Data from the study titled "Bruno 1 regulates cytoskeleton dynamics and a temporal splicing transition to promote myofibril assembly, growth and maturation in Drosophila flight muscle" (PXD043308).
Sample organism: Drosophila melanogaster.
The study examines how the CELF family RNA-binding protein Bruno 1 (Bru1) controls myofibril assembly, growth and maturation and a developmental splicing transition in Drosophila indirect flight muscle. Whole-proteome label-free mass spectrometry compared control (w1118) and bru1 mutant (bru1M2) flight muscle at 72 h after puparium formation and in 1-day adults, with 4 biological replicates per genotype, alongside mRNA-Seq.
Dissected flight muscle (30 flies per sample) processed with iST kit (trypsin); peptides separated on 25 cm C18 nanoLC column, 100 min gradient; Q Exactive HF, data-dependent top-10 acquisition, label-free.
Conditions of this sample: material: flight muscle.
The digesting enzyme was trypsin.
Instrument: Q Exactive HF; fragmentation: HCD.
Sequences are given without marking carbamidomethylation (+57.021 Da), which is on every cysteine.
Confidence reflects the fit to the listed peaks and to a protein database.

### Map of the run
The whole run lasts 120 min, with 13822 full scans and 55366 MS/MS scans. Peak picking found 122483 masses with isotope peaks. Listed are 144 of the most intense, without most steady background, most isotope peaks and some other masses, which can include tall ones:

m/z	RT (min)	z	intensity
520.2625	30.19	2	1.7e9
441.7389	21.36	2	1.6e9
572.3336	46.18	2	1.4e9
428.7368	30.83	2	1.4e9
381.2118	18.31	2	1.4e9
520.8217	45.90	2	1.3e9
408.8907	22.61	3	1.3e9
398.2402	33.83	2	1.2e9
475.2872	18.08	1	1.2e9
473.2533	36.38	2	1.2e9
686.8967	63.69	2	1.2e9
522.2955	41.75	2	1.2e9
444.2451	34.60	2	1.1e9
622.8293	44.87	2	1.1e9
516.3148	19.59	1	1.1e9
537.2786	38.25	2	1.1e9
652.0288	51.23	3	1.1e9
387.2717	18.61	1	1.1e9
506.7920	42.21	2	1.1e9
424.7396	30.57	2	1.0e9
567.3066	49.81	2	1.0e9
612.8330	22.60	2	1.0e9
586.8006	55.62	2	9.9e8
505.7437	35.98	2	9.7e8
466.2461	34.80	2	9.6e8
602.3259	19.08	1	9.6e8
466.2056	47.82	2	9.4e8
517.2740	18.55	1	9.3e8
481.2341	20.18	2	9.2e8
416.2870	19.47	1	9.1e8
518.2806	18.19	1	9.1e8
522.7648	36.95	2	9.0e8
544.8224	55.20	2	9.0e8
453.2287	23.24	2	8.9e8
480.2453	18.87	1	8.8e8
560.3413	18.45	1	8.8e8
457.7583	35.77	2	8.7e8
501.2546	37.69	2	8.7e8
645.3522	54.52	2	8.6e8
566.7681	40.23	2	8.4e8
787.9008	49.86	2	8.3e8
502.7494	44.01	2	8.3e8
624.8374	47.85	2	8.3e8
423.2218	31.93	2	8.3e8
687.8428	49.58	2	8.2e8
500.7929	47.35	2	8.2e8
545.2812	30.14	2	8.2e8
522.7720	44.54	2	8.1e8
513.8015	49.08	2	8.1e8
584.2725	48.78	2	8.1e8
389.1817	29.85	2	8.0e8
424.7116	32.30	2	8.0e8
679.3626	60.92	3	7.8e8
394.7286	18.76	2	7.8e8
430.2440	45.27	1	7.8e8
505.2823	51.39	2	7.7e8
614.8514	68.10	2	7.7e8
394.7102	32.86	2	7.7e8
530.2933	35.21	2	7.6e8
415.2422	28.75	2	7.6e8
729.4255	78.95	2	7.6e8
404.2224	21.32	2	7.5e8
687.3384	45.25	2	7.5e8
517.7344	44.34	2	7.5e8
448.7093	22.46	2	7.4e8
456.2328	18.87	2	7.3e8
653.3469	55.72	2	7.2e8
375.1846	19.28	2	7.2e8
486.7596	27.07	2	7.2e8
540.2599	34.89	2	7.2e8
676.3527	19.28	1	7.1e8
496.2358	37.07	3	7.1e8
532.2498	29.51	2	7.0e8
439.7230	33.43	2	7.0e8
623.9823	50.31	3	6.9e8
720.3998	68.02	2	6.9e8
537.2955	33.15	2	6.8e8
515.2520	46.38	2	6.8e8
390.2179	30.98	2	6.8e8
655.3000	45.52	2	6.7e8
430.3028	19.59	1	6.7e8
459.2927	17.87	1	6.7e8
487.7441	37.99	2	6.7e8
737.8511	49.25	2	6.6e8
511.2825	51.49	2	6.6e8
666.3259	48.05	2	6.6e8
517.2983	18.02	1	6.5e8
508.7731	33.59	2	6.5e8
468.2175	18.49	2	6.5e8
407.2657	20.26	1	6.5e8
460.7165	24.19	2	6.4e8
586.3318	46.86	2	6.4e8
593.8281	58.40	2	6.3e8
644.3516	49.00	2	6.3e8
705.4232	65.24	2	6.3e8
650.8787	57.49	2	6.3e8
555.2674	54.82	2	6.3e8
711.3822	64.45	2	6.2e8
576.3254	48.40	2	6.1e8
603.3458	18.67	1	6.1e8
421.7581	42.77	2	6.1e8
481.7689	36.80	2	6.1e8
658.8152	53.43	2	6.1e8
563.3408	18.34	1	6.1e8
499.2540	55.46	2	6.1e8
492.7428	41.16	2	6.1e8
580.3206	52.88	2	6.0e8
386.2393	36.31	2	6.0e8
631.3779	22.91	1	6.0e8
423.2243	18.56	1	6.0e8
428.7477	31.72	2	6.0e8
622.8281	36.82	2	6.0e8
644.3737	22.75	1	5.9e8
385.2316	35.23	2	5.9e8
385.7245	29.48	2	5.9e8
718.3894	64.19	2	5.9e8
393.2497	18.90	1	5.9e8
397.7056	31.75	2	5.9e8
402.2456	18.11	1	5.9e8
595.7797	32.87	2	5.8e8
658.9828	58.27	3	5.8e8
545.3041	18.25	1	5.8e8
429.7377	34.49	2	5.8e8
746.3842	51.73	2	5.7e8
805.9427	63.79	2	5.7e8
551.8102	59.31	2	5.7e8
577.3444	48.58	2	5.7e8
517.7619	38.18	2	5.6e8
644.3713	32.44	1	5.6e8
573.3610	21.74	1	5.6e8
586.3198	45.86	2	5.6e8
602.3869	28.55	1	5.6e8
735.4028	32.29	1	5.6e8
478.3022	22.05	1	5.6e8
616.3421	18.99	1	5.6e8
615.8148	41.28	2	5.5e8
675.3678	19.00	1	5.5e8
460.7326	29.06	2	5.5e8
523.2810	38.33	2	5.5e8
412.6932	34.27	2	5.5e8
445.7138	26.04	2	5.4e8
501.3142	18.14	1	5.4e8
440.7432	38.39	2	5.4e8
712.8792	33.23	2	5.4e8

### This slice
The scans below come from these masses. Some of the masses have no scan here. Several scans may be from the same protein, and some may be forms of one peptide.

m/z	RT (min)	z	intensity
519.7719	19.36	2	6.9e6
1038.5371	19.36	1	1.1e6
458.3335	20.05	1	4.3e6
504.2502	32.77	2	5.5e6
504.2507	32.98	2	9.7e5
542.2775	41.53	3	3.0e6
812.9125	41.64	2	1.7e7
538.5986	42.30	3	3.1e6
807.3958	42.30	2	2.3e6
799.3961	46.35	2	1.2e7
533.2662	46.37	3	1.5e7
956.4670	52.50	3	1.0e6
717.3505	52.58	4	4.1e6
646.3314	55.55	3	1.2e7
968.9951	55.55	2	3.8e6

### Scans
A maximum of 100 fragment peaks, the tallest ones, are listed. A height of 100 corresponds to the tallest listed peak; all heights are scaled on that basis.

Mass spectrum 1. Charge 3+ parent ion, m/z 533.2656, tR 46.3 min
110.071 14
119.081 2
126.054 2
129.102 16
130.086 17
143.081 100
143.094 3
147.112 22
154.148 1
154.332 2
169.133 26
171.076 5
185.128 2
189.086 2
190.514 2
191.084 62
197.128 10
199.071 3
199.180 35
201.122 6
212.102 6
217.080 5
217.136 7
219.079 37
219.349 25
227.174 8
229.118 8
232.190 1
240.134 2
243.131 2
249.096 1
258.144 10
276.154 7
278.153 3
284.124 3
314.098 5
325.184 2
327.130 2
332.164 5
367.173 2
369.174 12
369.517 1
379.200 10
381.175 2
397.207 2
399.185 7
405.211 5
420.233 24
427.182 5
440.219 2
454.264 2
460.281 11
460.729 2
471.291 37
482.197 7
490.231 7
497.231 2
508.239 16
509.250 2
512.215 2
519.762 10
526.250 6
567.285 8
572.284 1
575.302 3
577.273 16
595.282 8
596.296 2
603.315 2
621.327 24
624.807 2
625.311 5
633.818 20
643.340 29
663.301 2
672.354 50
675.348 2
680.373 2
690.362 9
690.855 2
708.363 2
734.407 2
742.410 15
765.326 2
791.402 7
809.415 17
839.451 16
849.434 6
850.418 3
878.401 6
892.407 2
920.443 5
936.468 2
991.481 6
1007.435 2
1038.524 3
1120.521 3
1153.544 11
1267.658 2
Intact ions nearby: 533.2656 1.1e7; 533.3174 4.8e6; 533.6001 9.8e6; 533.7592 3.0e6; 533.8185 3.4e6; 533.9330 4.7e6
Best match: SMILDTQHPDALEK
ID confidence: secure
From: Titin (sls, Q9I7U4)
Annotated peaks: 110.07 [imm. H], 129.10 [y1-H2O], 130.09 [y1-NH3], 147.11 [y1], 191.08 [a2], 219.08 [b2], 258.14 [y2-H2O], 276.15 [y2], 284.12 [internal PDA], 332.16 [b3], 367.17 [internal TQH], 397.21 [internal PDAL], 405.21 [y7++], 460.28 [y4], 460.73 [y8-NH3++], 482.20 [internal DTQH], 519.76 [y9++], 526.25 [internal PDALE], 575.30 [y5], 577.27 [y10++], 624.81 [y11-H2O++], 625.31 [y11-NH3++], 633.82 [y11++], 672.35 [y6], 690.36 [y12++], 791.40 [y7-H2O], 809.42 [y7], 920.44 [y8-NH3], 1038.52 [y9], 1120.52 [b10-H2O], 1153.54 [y10]
Probably mixed in: ESDLLETMK [z=2] - 217.08 [b2], 278.15 [y2], 379.20 [y3], 508.24 [y4], 621.33 [y5], 734.41 [y6], 849.43 [y7], 936.47 [y8]

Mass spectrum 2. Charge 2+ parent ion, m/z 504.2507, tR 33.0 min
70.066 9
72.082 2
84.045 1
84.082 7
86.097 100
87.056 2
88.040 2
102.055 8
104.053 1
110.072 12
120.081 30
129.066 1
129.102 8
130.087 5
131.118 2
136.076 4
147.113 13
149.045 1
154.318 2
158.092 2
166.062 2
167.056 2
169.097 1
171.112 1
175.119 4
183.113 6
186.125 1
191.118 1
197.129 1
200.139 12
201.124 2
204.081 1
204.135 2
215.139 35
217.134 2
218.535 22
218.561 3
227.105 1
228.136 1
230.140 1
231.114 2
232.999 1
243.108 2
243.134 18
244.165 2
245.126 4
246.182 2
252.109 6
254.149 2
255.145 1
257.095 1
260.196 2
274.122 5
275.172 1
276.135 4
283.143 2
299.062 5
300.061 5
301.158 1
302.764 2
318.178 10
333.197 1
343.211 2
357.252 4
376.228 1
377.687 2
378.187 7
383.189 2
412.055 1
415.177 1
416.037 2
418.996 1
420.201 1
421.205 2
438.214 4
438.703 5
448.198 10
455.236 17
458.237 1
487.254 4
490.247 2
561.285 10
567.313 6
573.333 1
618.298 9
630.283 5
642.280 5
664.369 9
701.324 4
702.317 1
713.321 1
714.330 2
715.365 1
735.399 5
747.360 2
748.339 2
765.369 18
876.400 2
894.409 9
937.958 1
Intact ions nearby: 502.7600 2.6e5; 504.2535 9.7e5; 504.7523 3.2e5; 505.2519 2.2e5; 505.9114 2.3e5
Best match: IEFYHNGK
ID confidence: secure
From: Titin (sls, Q9I7U4)
Annotated peaks: 84.05 [imm. E-H2O], 84.08 [imm. K-NH3], 86.10 [imm. L/I], 87.06 [imm. N], 102.06 [imm. E], 110.07 [imm. H], 120.08 [imm. F], 129.10 [y1-H2O], 130.09 [y1-NH3], 136.08 [imm. Y], 147.11 [y1], 186.13 [y2-H2O], 204.14 [y2], 215.14 [a2], 243.13 [b2], 252.11 [internal HN], 318.18 [y3], 383.19 [y6++], 438.21 [y4-NH3], 438.70 [y7-H2O++], 448.20 [internal FYH], 455.24 [y4], 618.30 [y5], 748.34 [y6-NH3], 765.37 [y6], 876.40 [y7-H2O], 894.41 [y7]

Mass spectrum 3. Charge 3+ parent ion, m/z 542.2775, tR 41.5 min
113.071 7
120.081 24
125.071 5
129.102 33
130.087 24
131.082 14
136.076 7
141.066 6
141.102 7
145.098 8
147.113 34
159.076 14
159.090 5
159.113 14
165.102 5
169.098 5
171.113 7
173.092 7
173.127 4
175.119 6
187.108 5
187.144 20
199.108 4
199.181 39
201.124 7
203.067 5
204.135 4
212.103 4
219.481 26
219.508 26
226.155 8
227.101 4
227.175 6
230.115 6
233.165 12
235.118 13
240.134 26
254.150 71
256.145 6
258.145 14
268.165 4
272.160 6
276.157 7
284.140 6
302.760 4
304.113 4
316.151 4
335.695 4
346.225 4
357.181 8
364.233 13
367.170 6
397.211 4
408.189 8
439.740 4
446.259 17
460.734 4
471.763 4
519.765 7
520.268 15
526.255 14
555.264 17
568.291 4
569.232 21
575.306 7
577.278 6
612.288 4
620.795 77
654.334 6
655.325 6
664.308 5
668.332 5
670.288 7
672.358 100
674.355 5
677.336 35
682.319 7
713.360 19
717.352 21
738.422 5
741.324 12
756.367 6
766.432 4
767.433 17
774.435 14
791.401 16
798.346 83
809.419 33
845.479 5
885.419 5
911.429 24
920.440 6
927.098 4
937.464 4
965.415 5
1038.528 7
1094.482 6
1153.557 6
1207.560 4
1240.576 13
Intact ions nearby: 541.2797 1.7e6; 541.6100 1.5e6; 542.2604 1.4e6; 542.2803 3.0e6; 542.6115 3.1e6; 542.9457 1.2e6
Best match: GTIISDTQHPEGLEK
ID confidence: secure
From: Titin (sls, Q9I7U4)
Annotated peaks: 129.10 [y1-H2O], 130.09 [y1-NH3], 131.08 [a2], 141.07 [b2-H2O], 147.11 [y1], 159.08 [b2], 171.11 [internal GL], 173.13 [internal IS-CO], 199.11 [internal PE-CO], 199.18 [internal II-CO], 201.12 [internal IS], 203.07 [internal SD], 212.10 [internal TQ-H2O], 227.10 [internal PE], 227.18 [internal II], 230.12 [internal TQ], 235.12 [internal HP], 254.15 [b3-H2O], 258.15 [y2-H2O], 272.16 [b3], 276.16 [y2], 304.11 [internal SDT], 316.15 [internal ISD], 397.21 [internal PEGL], 446.26 [y4], 460.73 [y8-NH3++], 519.77 [y9++], 526.26 [internal PEGLE], 575.31 [y5], 577.28 [y10++], 612.29 [y11-NH3++], 620.80 [y11++], 654.33 [y6-H2O], 655.33 [y6-NH3], 668.33 [y12-H2O++], 672.36 [y6], 677.34 [y12++], 791.40 [y7-H2O], 809.42 [y7], 920.44 [y8-NH3], 937.46 [y8], 1038.53 [y9], 1153.56 [y10], 1240.58 [y11]

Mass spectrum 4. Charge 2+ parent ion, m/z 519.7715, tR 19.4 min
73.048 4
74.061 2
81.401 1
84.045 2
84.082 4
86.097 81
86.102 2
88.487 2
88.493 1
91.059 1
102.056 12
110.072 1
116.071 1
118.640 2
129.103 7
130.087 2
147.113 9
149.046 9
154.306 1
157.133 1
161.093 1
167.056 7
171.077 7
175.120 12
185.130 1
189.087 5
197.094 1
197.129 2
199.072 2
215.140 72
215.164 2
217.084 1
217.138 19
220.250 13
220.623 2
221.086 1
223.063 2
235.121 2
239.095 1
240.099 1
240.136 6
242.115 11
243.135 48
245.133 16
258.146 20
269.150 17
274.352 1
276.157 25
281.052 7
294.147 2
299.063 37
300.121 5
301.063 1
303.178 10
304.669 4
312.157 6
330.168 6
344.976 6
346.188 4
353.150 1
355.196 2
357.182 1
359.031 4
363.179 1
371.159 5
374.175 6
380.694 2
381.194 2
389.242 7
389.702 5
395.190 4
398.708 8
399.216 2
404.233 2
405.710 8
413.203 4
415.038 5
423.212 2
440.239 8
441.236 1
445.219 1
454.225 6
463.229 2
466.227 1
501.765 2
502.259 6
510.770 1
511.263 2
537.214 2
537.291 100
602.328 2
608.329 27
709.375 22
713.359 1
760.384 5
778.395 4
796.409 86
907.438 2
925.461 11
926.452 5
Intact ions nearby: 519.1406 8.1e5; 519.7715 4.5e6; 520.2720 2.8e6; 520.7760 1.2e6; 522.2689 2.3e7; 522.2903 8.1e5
Best match: LESTAPHQR
ID confidence: secure
From: Titin (sls, Q9I7U4)
Annotated peaks: 74.06 [imm. T], 84.05 [imm. E-H2O], 86.10 [imm. L/I], 102.06 [imm. E], 110.07 [imm. H], 161.09 [internal ST-CO], 171.08 [internal ST-H2O], 175.12 [y1], 189.09 [internal ST], 199.07 [internal ES-H2O], 215.14 [a2], 217.08 [internal ES], 235.12 [internal PH], 243.14 [b2], 269.15 [y4++], 303.18 [y2], 304.67 [y5++], 312.16 [b3-H2O], 330.17 [b3], 346.19 [y6-H2O++], 355.20 [y6++], 363.18 [internal PHQ], 389.70 [y7-H2O++], 398.71 [y7++], 413.20 [b4-H2O], 423.21 [y3-NH3], 440.24 [y3], 454.23 [y8-H2O++], 463.23 [y8++], 502.26 [b5], 510.77 [precursor-H2O++], 511.26 [precursor-NH3++], 537.29 [y4], 608.33 [y5], 709.38 [y6], 778.40 [y7-H2O], 796.41 [y7], 907.44 [y8-H2O], 925.46 [y8]

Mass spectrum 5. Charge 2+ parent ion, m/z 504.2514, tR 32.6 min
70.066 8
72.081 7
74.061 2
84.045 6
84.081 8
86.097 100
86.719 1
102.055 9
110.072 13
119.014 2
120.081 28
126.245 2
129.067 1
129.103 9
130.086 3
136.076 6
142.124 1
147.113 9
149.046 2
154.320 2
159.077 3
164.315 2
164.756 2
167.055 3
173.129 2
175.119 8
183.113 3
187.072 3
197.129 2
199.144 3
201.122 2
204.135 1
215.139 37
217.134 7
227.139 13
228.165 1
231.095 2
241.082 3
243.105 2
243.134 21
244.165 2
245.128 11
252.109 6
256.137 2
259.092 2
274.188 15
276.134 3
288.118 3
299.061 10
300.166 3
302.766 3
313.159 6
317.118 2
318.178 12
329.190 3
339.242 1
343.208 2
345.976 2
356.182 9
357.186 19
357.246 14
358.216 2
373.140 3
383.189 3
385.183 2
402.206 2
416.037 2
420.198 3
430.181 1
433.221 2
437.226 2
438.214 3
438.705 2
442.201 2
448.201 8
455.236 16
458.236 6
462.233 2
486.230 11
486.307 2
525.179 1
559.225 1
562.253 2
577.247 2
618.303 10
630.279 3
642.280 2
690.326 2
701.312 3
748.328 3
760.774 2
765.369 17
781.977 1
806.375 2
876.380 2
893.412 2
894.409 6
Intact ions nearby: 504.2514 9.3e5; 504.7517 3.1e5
Same precursor as scan 2 and at about the same time. Shared peaks include that scan's y1, y2, y3, y4, y5, y6, y6++ and y7.
Best match: IEFYHNGK
ID confidence: secure
From: Titin (sls, Q9I7U4)
Annotated peaks: 84.05 [imm. E-H2O], 84.08 [imm. K-NH3], 86.10 [imm. L/I], 102.06 [imm. E], 110.07 [imm. H], 120.08 [imm. F], 129.10 [y1-H2O], 130.09 [y1-NH3], 136.08 [imm. Y], 147.11 [y1], 204.14 [y2], 215.14 [a2], 243.13 [b2], 252.11 [internal HN], 300.17 [y3-H2O], 318.18 [y3], 383.19 [y6++], 437.23 [y4-H2O], 438.21 [y4-NH3], 438.71 [y7-H2O++], 448.20 [internal FYH], 455.24 [y4], 618.30 [y5], 690.33 [b5], 765.37 [y6], 894.41 [y7]

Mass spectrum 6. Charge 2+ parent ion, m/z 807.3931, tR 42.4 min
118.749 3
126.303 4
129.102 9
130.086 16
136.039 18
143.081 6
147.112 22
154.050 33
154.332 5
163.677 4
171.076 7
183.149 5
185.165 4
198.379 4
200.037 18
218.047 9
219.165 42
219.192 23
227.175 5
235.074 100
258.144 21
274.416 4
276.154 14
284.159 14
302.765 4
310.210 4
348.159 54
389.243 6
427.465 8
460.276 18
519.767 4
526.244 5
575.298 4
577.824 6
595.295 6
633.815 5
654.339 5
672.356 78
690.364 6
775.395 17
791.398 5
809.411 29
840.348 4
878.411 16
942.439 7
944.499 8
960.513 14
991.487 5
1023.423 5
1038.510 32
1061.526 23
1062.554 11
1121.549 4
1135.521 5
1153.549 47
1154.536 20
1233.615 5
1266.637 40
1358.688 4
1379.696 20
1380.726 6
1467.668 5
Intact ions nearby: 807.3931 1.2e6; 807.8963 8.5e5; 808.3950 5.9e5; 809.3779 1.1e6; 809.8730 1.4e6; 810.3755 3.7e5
Compared with scan 1, the neutral mass is about 16.00 Da heavier. Shared peaks include that scan's y5, y6, y7, y9, y9++, y10, y11++ and y12++. Moved by the same mass: that scan's b2 to 235.07, b3 to 348.16.
Best match: SM(ox)ILDTQHPDALEK
ID confidence: secure
From: Titin (sls, Q9I7U4)
Annotated peaks: 129.10 [y1-H2O], 130.09 [y1-NH3], 147.11 [y1], 171.08 [b2-CH4SO], 227.18 [internal IL], 235.07 [b2], 258.14 [y2-H2O], 276.15 [y2], 284.16 [b3-CH4SO], 348.16 [b3], 389.24 [y3], 460.28 [y4], 519.77 [y9++], 575.30 [y5], 633.82 [y11++], 654.34 [y6-H2O], 672.36 [y6], 690.36 [y12++], 775.40 [precursor-CH4SO++], 791.40 [y7-H2O], 809.41 [y7], 942.44 [b8], 1038.51 [y9], 1135.52 [y10-H2O], 1153.55 [y10], 1154.54 [b10], 1266.64 [y11], 1379.70 [y12], 1467.67 [b13]

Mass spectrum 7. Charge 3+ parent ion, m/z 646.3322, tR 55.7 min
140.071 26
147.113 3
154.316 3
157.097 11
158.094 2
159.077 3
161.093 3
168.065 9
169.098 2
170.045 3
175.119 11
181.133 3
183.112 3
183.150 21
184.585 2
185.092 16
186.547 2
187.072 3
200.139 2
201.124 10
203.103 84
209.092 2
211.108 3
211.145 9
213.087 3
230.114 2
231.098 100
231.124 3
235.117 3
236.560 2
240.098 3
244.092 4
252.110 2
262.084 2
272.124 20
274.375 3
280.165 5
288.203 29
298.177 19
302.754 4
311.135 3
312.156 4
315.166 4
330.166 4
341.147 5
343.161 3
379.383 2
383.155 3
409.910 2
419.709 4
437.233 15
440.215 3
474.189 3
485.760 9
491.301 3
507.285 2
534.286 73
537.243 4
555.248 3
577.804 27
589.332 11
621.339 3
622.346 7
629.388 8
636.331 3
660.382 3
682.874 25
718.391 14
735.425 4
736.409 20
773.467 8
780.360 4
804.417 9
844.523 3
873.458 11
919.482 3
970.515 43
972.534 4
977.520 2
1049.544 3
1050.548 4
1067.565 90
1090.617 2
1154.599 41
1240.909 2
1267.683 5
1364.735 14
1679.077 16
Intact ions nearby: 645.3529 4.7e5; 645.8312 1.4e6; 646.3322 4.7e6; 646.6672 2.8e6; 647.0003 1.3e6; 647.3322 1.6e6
Best match: TEVGDAPISPPHFTAELR
ID confidence: secure
From: Titin (sls, Q9I7U4)
Annotated peaks: 157.10 [internal VG], 158.09 [y1-NH3], 159.08 [internal DA-CO], 169.10 [internal AP], 175.12 [y1], 183.11 [internal IS-H2O], 183.15 [internal PI-CO], 185.09 [internal SP], 187.07 [internal DA], 201.12 [internal IS], 203.10 [a2], 211.15 [internal PI], 213.09 [b2-H2O], 231.10 [b2], 244.09 [internal GDA], 272.12 [internal VGD], 280.17 [internal PIS-H2O], 288.20 [y2], 298.18 [internal PIS], 312.16 [b3-H2O], 330.17 [b3], 341.15 [internal GDAP], 343.16 [internal VGDA], 437.23 [y7++], 485.76 [y8++], 534.29 [y9++], 577.80 [y10++], 589.33 [y5], 682.87 [y12++], 718.39 [y13++], 804.42 [y15++], 873.46 [y7], 970.52 [y8], 1050.55 [y9-NH3], 1067.57 [y9], 1154.60 [y10], 1267.68 [y11], 1364.74 [y12]

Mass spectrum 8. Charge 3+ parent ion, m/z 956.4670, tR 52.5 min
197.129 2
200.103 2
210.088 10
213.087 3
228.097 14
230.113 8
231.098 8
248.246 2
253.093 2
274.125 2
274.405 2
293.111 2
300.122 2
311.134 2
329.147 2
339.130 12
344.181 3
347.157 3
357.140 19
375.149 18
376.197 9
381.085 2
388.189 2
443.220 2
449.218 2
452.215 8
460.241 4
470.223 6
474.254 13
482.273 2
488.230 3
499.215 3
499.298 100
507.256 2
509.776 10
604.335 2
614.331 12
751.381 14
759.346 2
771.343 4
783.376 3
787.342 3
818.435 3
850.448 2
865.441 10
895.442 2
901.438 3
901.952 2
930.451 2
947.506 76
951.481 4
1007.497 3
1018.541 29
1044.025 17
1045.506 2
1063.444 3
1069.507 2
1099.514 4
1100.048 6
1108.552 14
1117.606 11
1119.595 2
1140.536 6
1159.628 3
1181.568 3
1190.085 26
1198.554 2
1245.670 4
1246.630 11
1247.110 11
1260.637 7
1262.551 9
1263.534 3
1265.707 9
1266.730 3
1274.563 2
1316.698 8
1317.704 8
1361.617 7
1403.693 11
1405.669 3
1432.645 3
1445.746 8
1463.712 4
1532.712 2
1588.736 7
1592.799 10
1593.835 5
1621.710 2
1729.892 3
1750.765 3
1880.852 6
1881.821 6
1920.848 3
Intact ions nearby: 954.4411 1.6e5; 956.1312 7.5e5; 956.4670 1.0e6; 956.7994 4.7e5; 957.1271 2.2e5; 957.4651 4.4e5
Best match: GSTEIYEGQTAHFEAQVAPVHDPNLR isolated at M+1
ID confidence: secure
From: Titin (sls, Q9I7U4)
Annotated peaks: 197.13 [internal PV], 200.10 [internal AQ], 213.09 [internal DP], 228.10 [b3-H2O], 230.11 [internal QT], 231.10 [internal TE], 253.09 [internal HD], 293.11 [internal YE], 311.13 [internal EAQ-H2O], 329.15 [internal EAQ], 344.18 [internal TEI], 347.16 [a4], 357.14 [b4-H2O], 375.15 [b4], 376.20 [y6++], 460.24 [a5], 470.22 [b5-H2O], 474.25 [y8++], 482.27 [y4-NH3], 488.23 [b5], 499.30 [y4], 509.78 [y9++], 614.33 [y5], 751.38 [y6], 850.45 [y7], 865.44 [y15++], 947.51 [y8], 951.48 [y17++], 1018.54 [y9], 1044.03 [y19++], 1100.05 [y20-NH3++], 1108.55 [y20++], 1117.61 [y10], 1181.57 [y21-NH3++], 1190.09 [y21++], 1245.67 [y11], 1246.63 [y22++], 1274.56 [b12], 1316.70 [y12], 1317.70 [y12 M+1], 1445.75 [y13], 1592.80 [y14], 1621.71 [b15], 1729.89 [y15]

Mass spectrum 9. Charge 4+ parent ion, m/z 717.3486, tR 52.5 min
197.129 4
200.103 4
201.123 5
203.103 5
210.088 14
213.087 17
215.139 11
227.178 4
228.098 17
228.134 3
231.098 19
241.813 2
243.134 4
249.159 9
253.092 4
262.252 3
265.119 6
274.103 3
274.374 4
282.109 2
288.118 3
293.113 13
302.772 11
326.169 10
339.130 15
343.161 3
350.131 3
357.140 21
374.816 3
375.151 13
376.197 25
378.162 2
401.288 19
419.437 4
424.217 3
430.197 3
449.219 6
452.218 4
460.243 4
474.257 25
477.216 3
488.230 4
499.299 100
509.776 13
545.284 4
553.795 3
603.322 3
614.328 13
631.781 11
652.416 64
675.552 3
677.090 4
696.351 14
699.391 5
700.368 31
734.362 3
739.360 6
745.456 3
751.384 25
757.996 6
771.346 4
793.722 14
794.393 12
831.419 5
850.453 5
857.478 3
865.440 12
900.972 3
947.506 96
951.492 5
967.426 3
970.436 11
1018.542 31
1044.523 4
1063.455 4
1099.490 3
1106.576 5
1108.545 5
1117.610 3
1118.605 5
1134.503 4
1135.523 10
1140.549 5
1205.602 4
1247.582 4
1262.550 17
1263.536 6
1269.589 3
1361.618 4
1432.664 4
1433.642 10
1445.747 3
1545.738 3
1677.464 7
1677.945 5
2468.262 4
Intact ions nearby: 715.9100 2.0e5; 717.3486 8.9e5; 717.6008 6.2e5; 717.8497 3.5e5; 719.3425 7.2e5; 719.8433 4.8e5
Best match: GSTEIYEGQTAHFEAQVAPVHDPNLR
ID confidence: secure
From: Titin (sls, Q9I7U4)
Annotated peaks: 197.13 [internal PV], 200.10 [internal AQ], 203.10 [internal TE-CO], 213.09 [internal DP], 215.14 [internal EI-CO], 228.10 [b3-H2O], 228.13 [internal QV], 231.10 [internal TE], 243.13 [internal EI], 253.09 [internal HD], 265.12 [internal YE-CO], 293.11 [internal YE], 357.14 [b4-H2O], 375.15 [b4], 376.20 [y6++], 460.24 [a5], 474.26 [y8++], 488.23 [b5], 499.30 [y4], 509.78 [y9++], 614.33 [y5], 696.35 [y19+++], 734.36 [y6-NH3], 739.36 [y20+++], 751.38 [y6], 793.72 [y21+++], 831.42 [y22+++], 850.45 [y7], 865.44 [y15++], 947.51 [y8], 951.49 [y17++], 1018.54 [y9], 1108.55 [y20++], 1117.61 [y10], 1445.75 [y13]

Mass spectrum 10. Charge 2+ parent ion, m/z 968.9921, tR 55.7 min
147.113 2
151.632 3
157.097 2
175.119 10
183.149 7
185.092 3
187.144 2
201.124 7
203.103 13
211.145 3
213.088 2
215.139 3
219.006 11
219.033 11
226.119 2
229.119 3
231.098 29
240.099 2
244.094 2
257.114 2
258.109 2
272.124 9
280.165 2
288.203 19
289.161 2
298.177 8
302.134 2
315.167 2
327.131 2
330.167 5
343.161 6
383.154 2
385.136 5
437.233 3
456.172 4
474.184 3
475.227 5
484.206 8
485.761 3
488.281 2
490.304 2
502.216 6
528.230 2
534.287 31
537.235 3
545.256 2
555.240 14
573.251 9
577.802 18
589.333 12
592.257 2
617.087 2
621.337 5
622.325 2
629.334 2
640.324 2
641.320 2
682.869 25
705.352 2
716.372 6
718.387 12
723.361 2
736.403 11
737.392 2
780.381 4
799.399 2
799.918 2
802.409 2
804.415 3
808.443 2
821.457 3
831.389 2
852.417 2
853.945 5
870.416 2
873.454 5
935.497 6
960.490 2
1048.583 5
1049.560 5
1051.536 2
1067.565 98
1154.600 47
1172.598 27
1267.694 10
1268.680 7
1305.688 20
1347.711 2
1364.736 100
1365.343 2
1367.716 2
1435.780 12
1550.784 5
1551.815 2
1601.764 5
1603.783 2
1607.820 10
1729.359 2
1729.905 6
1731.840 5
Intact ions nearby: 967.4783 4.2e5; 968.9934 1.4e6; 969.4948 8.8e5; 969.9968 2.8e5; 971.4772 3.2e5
The same neutral mass as scan 7, at another charge and at about the same time. The peaks in common include that scan's y9++, y10, y10++, y11, y12, y12++, y13++ and y15++.
Best match: TEVGDAPISPPHFTAELR
ID confidence: secure
From: Titin (sls, Q9I7U4)
Annotated peaks: 157.10 [internal VG], 175.12 [y1], 183.15 [internal PI-CO], 185.09 [internal SP], 201.12 [internal IS], 203.10 [a2], 211.15 [internal PI], 213.09 [b2-H2O], 229.12 [internal EV], 231.10 [b2], 244.09 [internal GDA], 272.12 [internal VGD], 280.17 [internal PIS-H2O], 288.20 [y2], 298.18 [internal PIS], 302.13 [internal TAE], 330.17 [b3], 343.16 [internal VGDA], 484.21 [b5-H2O], 488.28 [y4], 502.22 [b5], 534.29 [y9++], 545.26 [a6], 555.24 [b6-H2O], 573.25 [b6], 577.80 [y10++], 589.33 [y5], 682.87 [y12++], 718.39 [y13++], 736.40 [y6], 804.42 [y15++], 852.42 [b9-H2O], 853.95 [y16++], 870.42 [b9], 873.45 [y7], 960.49 [precursor-NH3++], 1049.56 [y9-H2O], 1067.57 [y9], 1154.60 [y10], 1267.69 [y11], 1347.71 [y12-NH3], 1364.74 [y12], 1435.78 [y13], 1550.78 [y14], 1607.82 [y15]

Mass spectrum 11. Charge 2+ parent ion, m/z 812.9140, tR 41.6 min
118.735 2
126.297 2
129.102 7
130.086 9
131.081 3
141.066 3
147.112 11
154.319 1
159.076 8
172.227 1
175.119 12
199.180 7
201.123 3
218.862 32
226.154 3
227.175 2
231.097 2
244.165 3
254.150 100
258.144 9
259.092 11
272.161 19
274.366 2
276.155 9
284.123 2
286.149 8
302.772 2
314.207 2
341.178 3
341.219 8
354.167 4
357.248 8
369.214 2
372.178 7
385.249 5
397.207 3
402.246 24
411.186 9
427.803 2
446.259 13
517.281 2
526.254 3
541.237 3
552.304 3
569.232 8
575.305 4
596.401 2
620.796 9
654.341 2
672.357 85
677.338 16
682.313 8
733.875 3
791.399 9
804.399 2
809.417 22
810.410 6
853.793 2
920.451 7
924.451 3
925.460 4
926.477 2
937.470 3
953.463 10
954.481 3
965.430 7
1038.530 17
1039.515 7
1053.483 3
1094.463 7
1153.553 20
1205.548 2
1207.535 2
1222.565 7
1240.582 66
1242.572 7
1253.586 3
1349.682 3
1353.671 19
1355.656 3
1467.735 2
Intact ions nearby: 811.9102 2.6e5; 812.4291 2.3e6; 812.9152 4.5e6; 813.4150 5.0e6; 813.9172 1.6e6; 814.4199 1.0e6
The same neutral mass as scan 3, in a different charge state and at about the same time. Recurring here: scan 3's y6, y7, y8, y9, y10, y11, y11++ and y12++.
Best match: GTIISDTQHPEGLEK
ID confidence: secure
From: Titin (sls, Q9I7U4)
Annotated peaks: 129.10 [y1-H2O], 130.09 [y1-NH3], 131.08 [a2], 141.07 [b2-H2O], 147.11 [y1], 159.08 [b2], 199.18 [internal II-CO], 201.12 [internal IS], 227.18 [internal II], 244.17 [a3], 254.15 [b3-H2O], 258.14 [y2-H2O], 272.16 [b3], 276.16 [y2], 284.12 [internal PEG], 314.21 [internal IIS], 357.25 [a4], 385.25 [b4], 397.21 [internal PEGL], 446.26 [y4], 526.25 [internal PEGLE], 575.31 [y5], 620.80 [y11++], 654.34 [y6-H2O], 672.36 [y6], 677.34 [y12++], 733.88 [y13++], 791.40 [y7-H2O], 804.40 [precursor-NH3++], 809.42 [y7], 920.45 [y8-NH3], 937.47 [y8], 953.46 [b9], 1038.53 [y9], 1153.55 [y10], 1222.57 [y11-H2O], 1240.58 [y11], 1349.68 [b13], 1353.67 [y12]

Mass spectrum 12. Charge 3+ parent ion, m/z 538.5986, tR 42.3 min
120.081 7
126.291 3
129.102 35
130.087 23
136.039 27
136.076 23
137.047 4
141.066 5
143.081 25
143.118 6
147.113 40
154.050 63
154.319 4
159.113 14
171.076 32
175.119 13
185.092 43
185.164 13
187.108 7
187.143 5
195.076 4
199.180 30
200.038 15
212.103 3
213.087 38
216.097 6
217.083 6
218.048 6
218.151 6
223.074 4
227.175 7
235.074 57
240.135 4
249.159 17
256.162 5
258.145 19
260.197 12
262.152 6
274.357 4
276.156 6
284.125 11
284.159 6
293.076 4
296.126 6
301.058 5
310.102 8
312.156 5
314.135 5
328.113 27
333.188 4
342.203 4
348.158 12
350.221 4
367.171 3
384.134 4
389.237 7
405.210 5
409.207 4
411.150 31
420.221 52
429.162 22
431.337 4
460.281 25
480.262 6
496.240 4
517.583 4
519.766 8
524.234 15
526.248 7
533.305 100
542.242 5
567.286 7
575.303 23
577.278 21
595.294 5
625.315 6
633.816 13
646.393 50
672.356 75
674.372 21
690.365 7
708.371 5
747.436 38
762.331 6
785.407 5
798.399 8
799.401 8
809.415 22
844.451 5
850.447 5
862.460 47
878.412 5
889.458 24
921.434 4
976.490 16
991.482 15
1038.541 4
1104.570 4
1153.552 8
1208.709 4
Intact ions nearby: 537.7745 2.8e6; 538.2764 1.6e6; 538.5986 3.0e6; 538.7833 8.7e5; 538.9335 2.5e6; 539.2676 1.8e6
The same neutral mass as scan 6, in a different charge state and at about the same time. Recurring here: scan 6's y4, y5, y6, y7, y9++, y10, y11++ and y12++.
Best match: SM(ox)ILDTQHPDALEK
ID confidence: secure
From: Titin (sls, Q9I7U4)
Annotated peaks: 129.10 [y1-H2O], 130.09 [y1-NH3], 147.11 [y1], 171.08 [b2-CH4SO], 235.07 [b2], 258.15 [y2-H2O], 276.16 [y2], 284.13 [internal PDA], 284.16 [b3-CH4SO], 342.20 [internal ILD], 348.16 [b3], 367.17 [internal TQH], 389.24 [y3], 405.21 [y7++], 460.28 [y4], 519.77 [y9++], 526.25 [internal PDALE], 575.30 [y5], 577.28 [y10++], 625.32 [y11-NH3++], 633.82 [y11++], 672.36 [y6], 690.37 [y12++], 809.42 [y7], 1153.55 [y10]
Probably mixed in: DPDTIISASR [z=2] - 175.12 [y1], 213.09 [b2], 262.15 [y2], 328.11 [b3], 333.19 [y3], 420.22 [y4], 429.16 [b4], 533.31 [y5], 542.24 [b5], 646.39 [y6], 747.44 [y7], 862.46 [y8]

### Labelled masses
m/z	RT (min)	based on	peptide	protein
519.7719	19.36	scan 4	LESTAPHQR	sls
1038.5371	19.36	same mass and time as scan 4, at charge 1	LESTAPHQR	sls
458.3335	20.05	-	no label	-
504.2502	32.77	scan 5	IEFYHNGK	sls
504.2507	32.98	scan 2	IEFYHNGK	sls
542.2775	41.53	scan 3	GTIISDTQHPEGLEK	sls
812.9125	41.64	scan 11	GTIISDTQHPEGLEK	sls
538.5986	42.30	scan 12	SM(ox)ILDTQHPDALEK	sls
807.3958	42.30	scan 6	SM(ox)ILDTQHPDALEK	sls
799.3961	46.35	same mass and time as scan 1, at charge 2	SMILDTQHPDALEK	sls
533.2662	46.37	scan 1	SMILDTQHPDALEK	sls
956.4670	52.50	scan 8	GSTEIYEGQTAHFEAQVAPVHDPNLR isolated at M+1	sls
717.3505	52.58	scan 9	GSTEIYEGQTAHFEAQVAPVHDPNLR	sls
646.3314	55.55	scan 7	TEVGDAPISPPHFTAELR	sls
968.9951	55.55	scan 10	TEVGDAPISPPHFTAELR	sls

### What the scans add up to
- Scans 1, 2, 3, 4, 5, 6, 7, 8, 9, 10, 11 and 12: 6 peptides of Titin (sls, Q9I7U4). These scans cover residues 2186-2199, 2212-2263, 2318-2332 and 2336-2344 of its 18141 residues.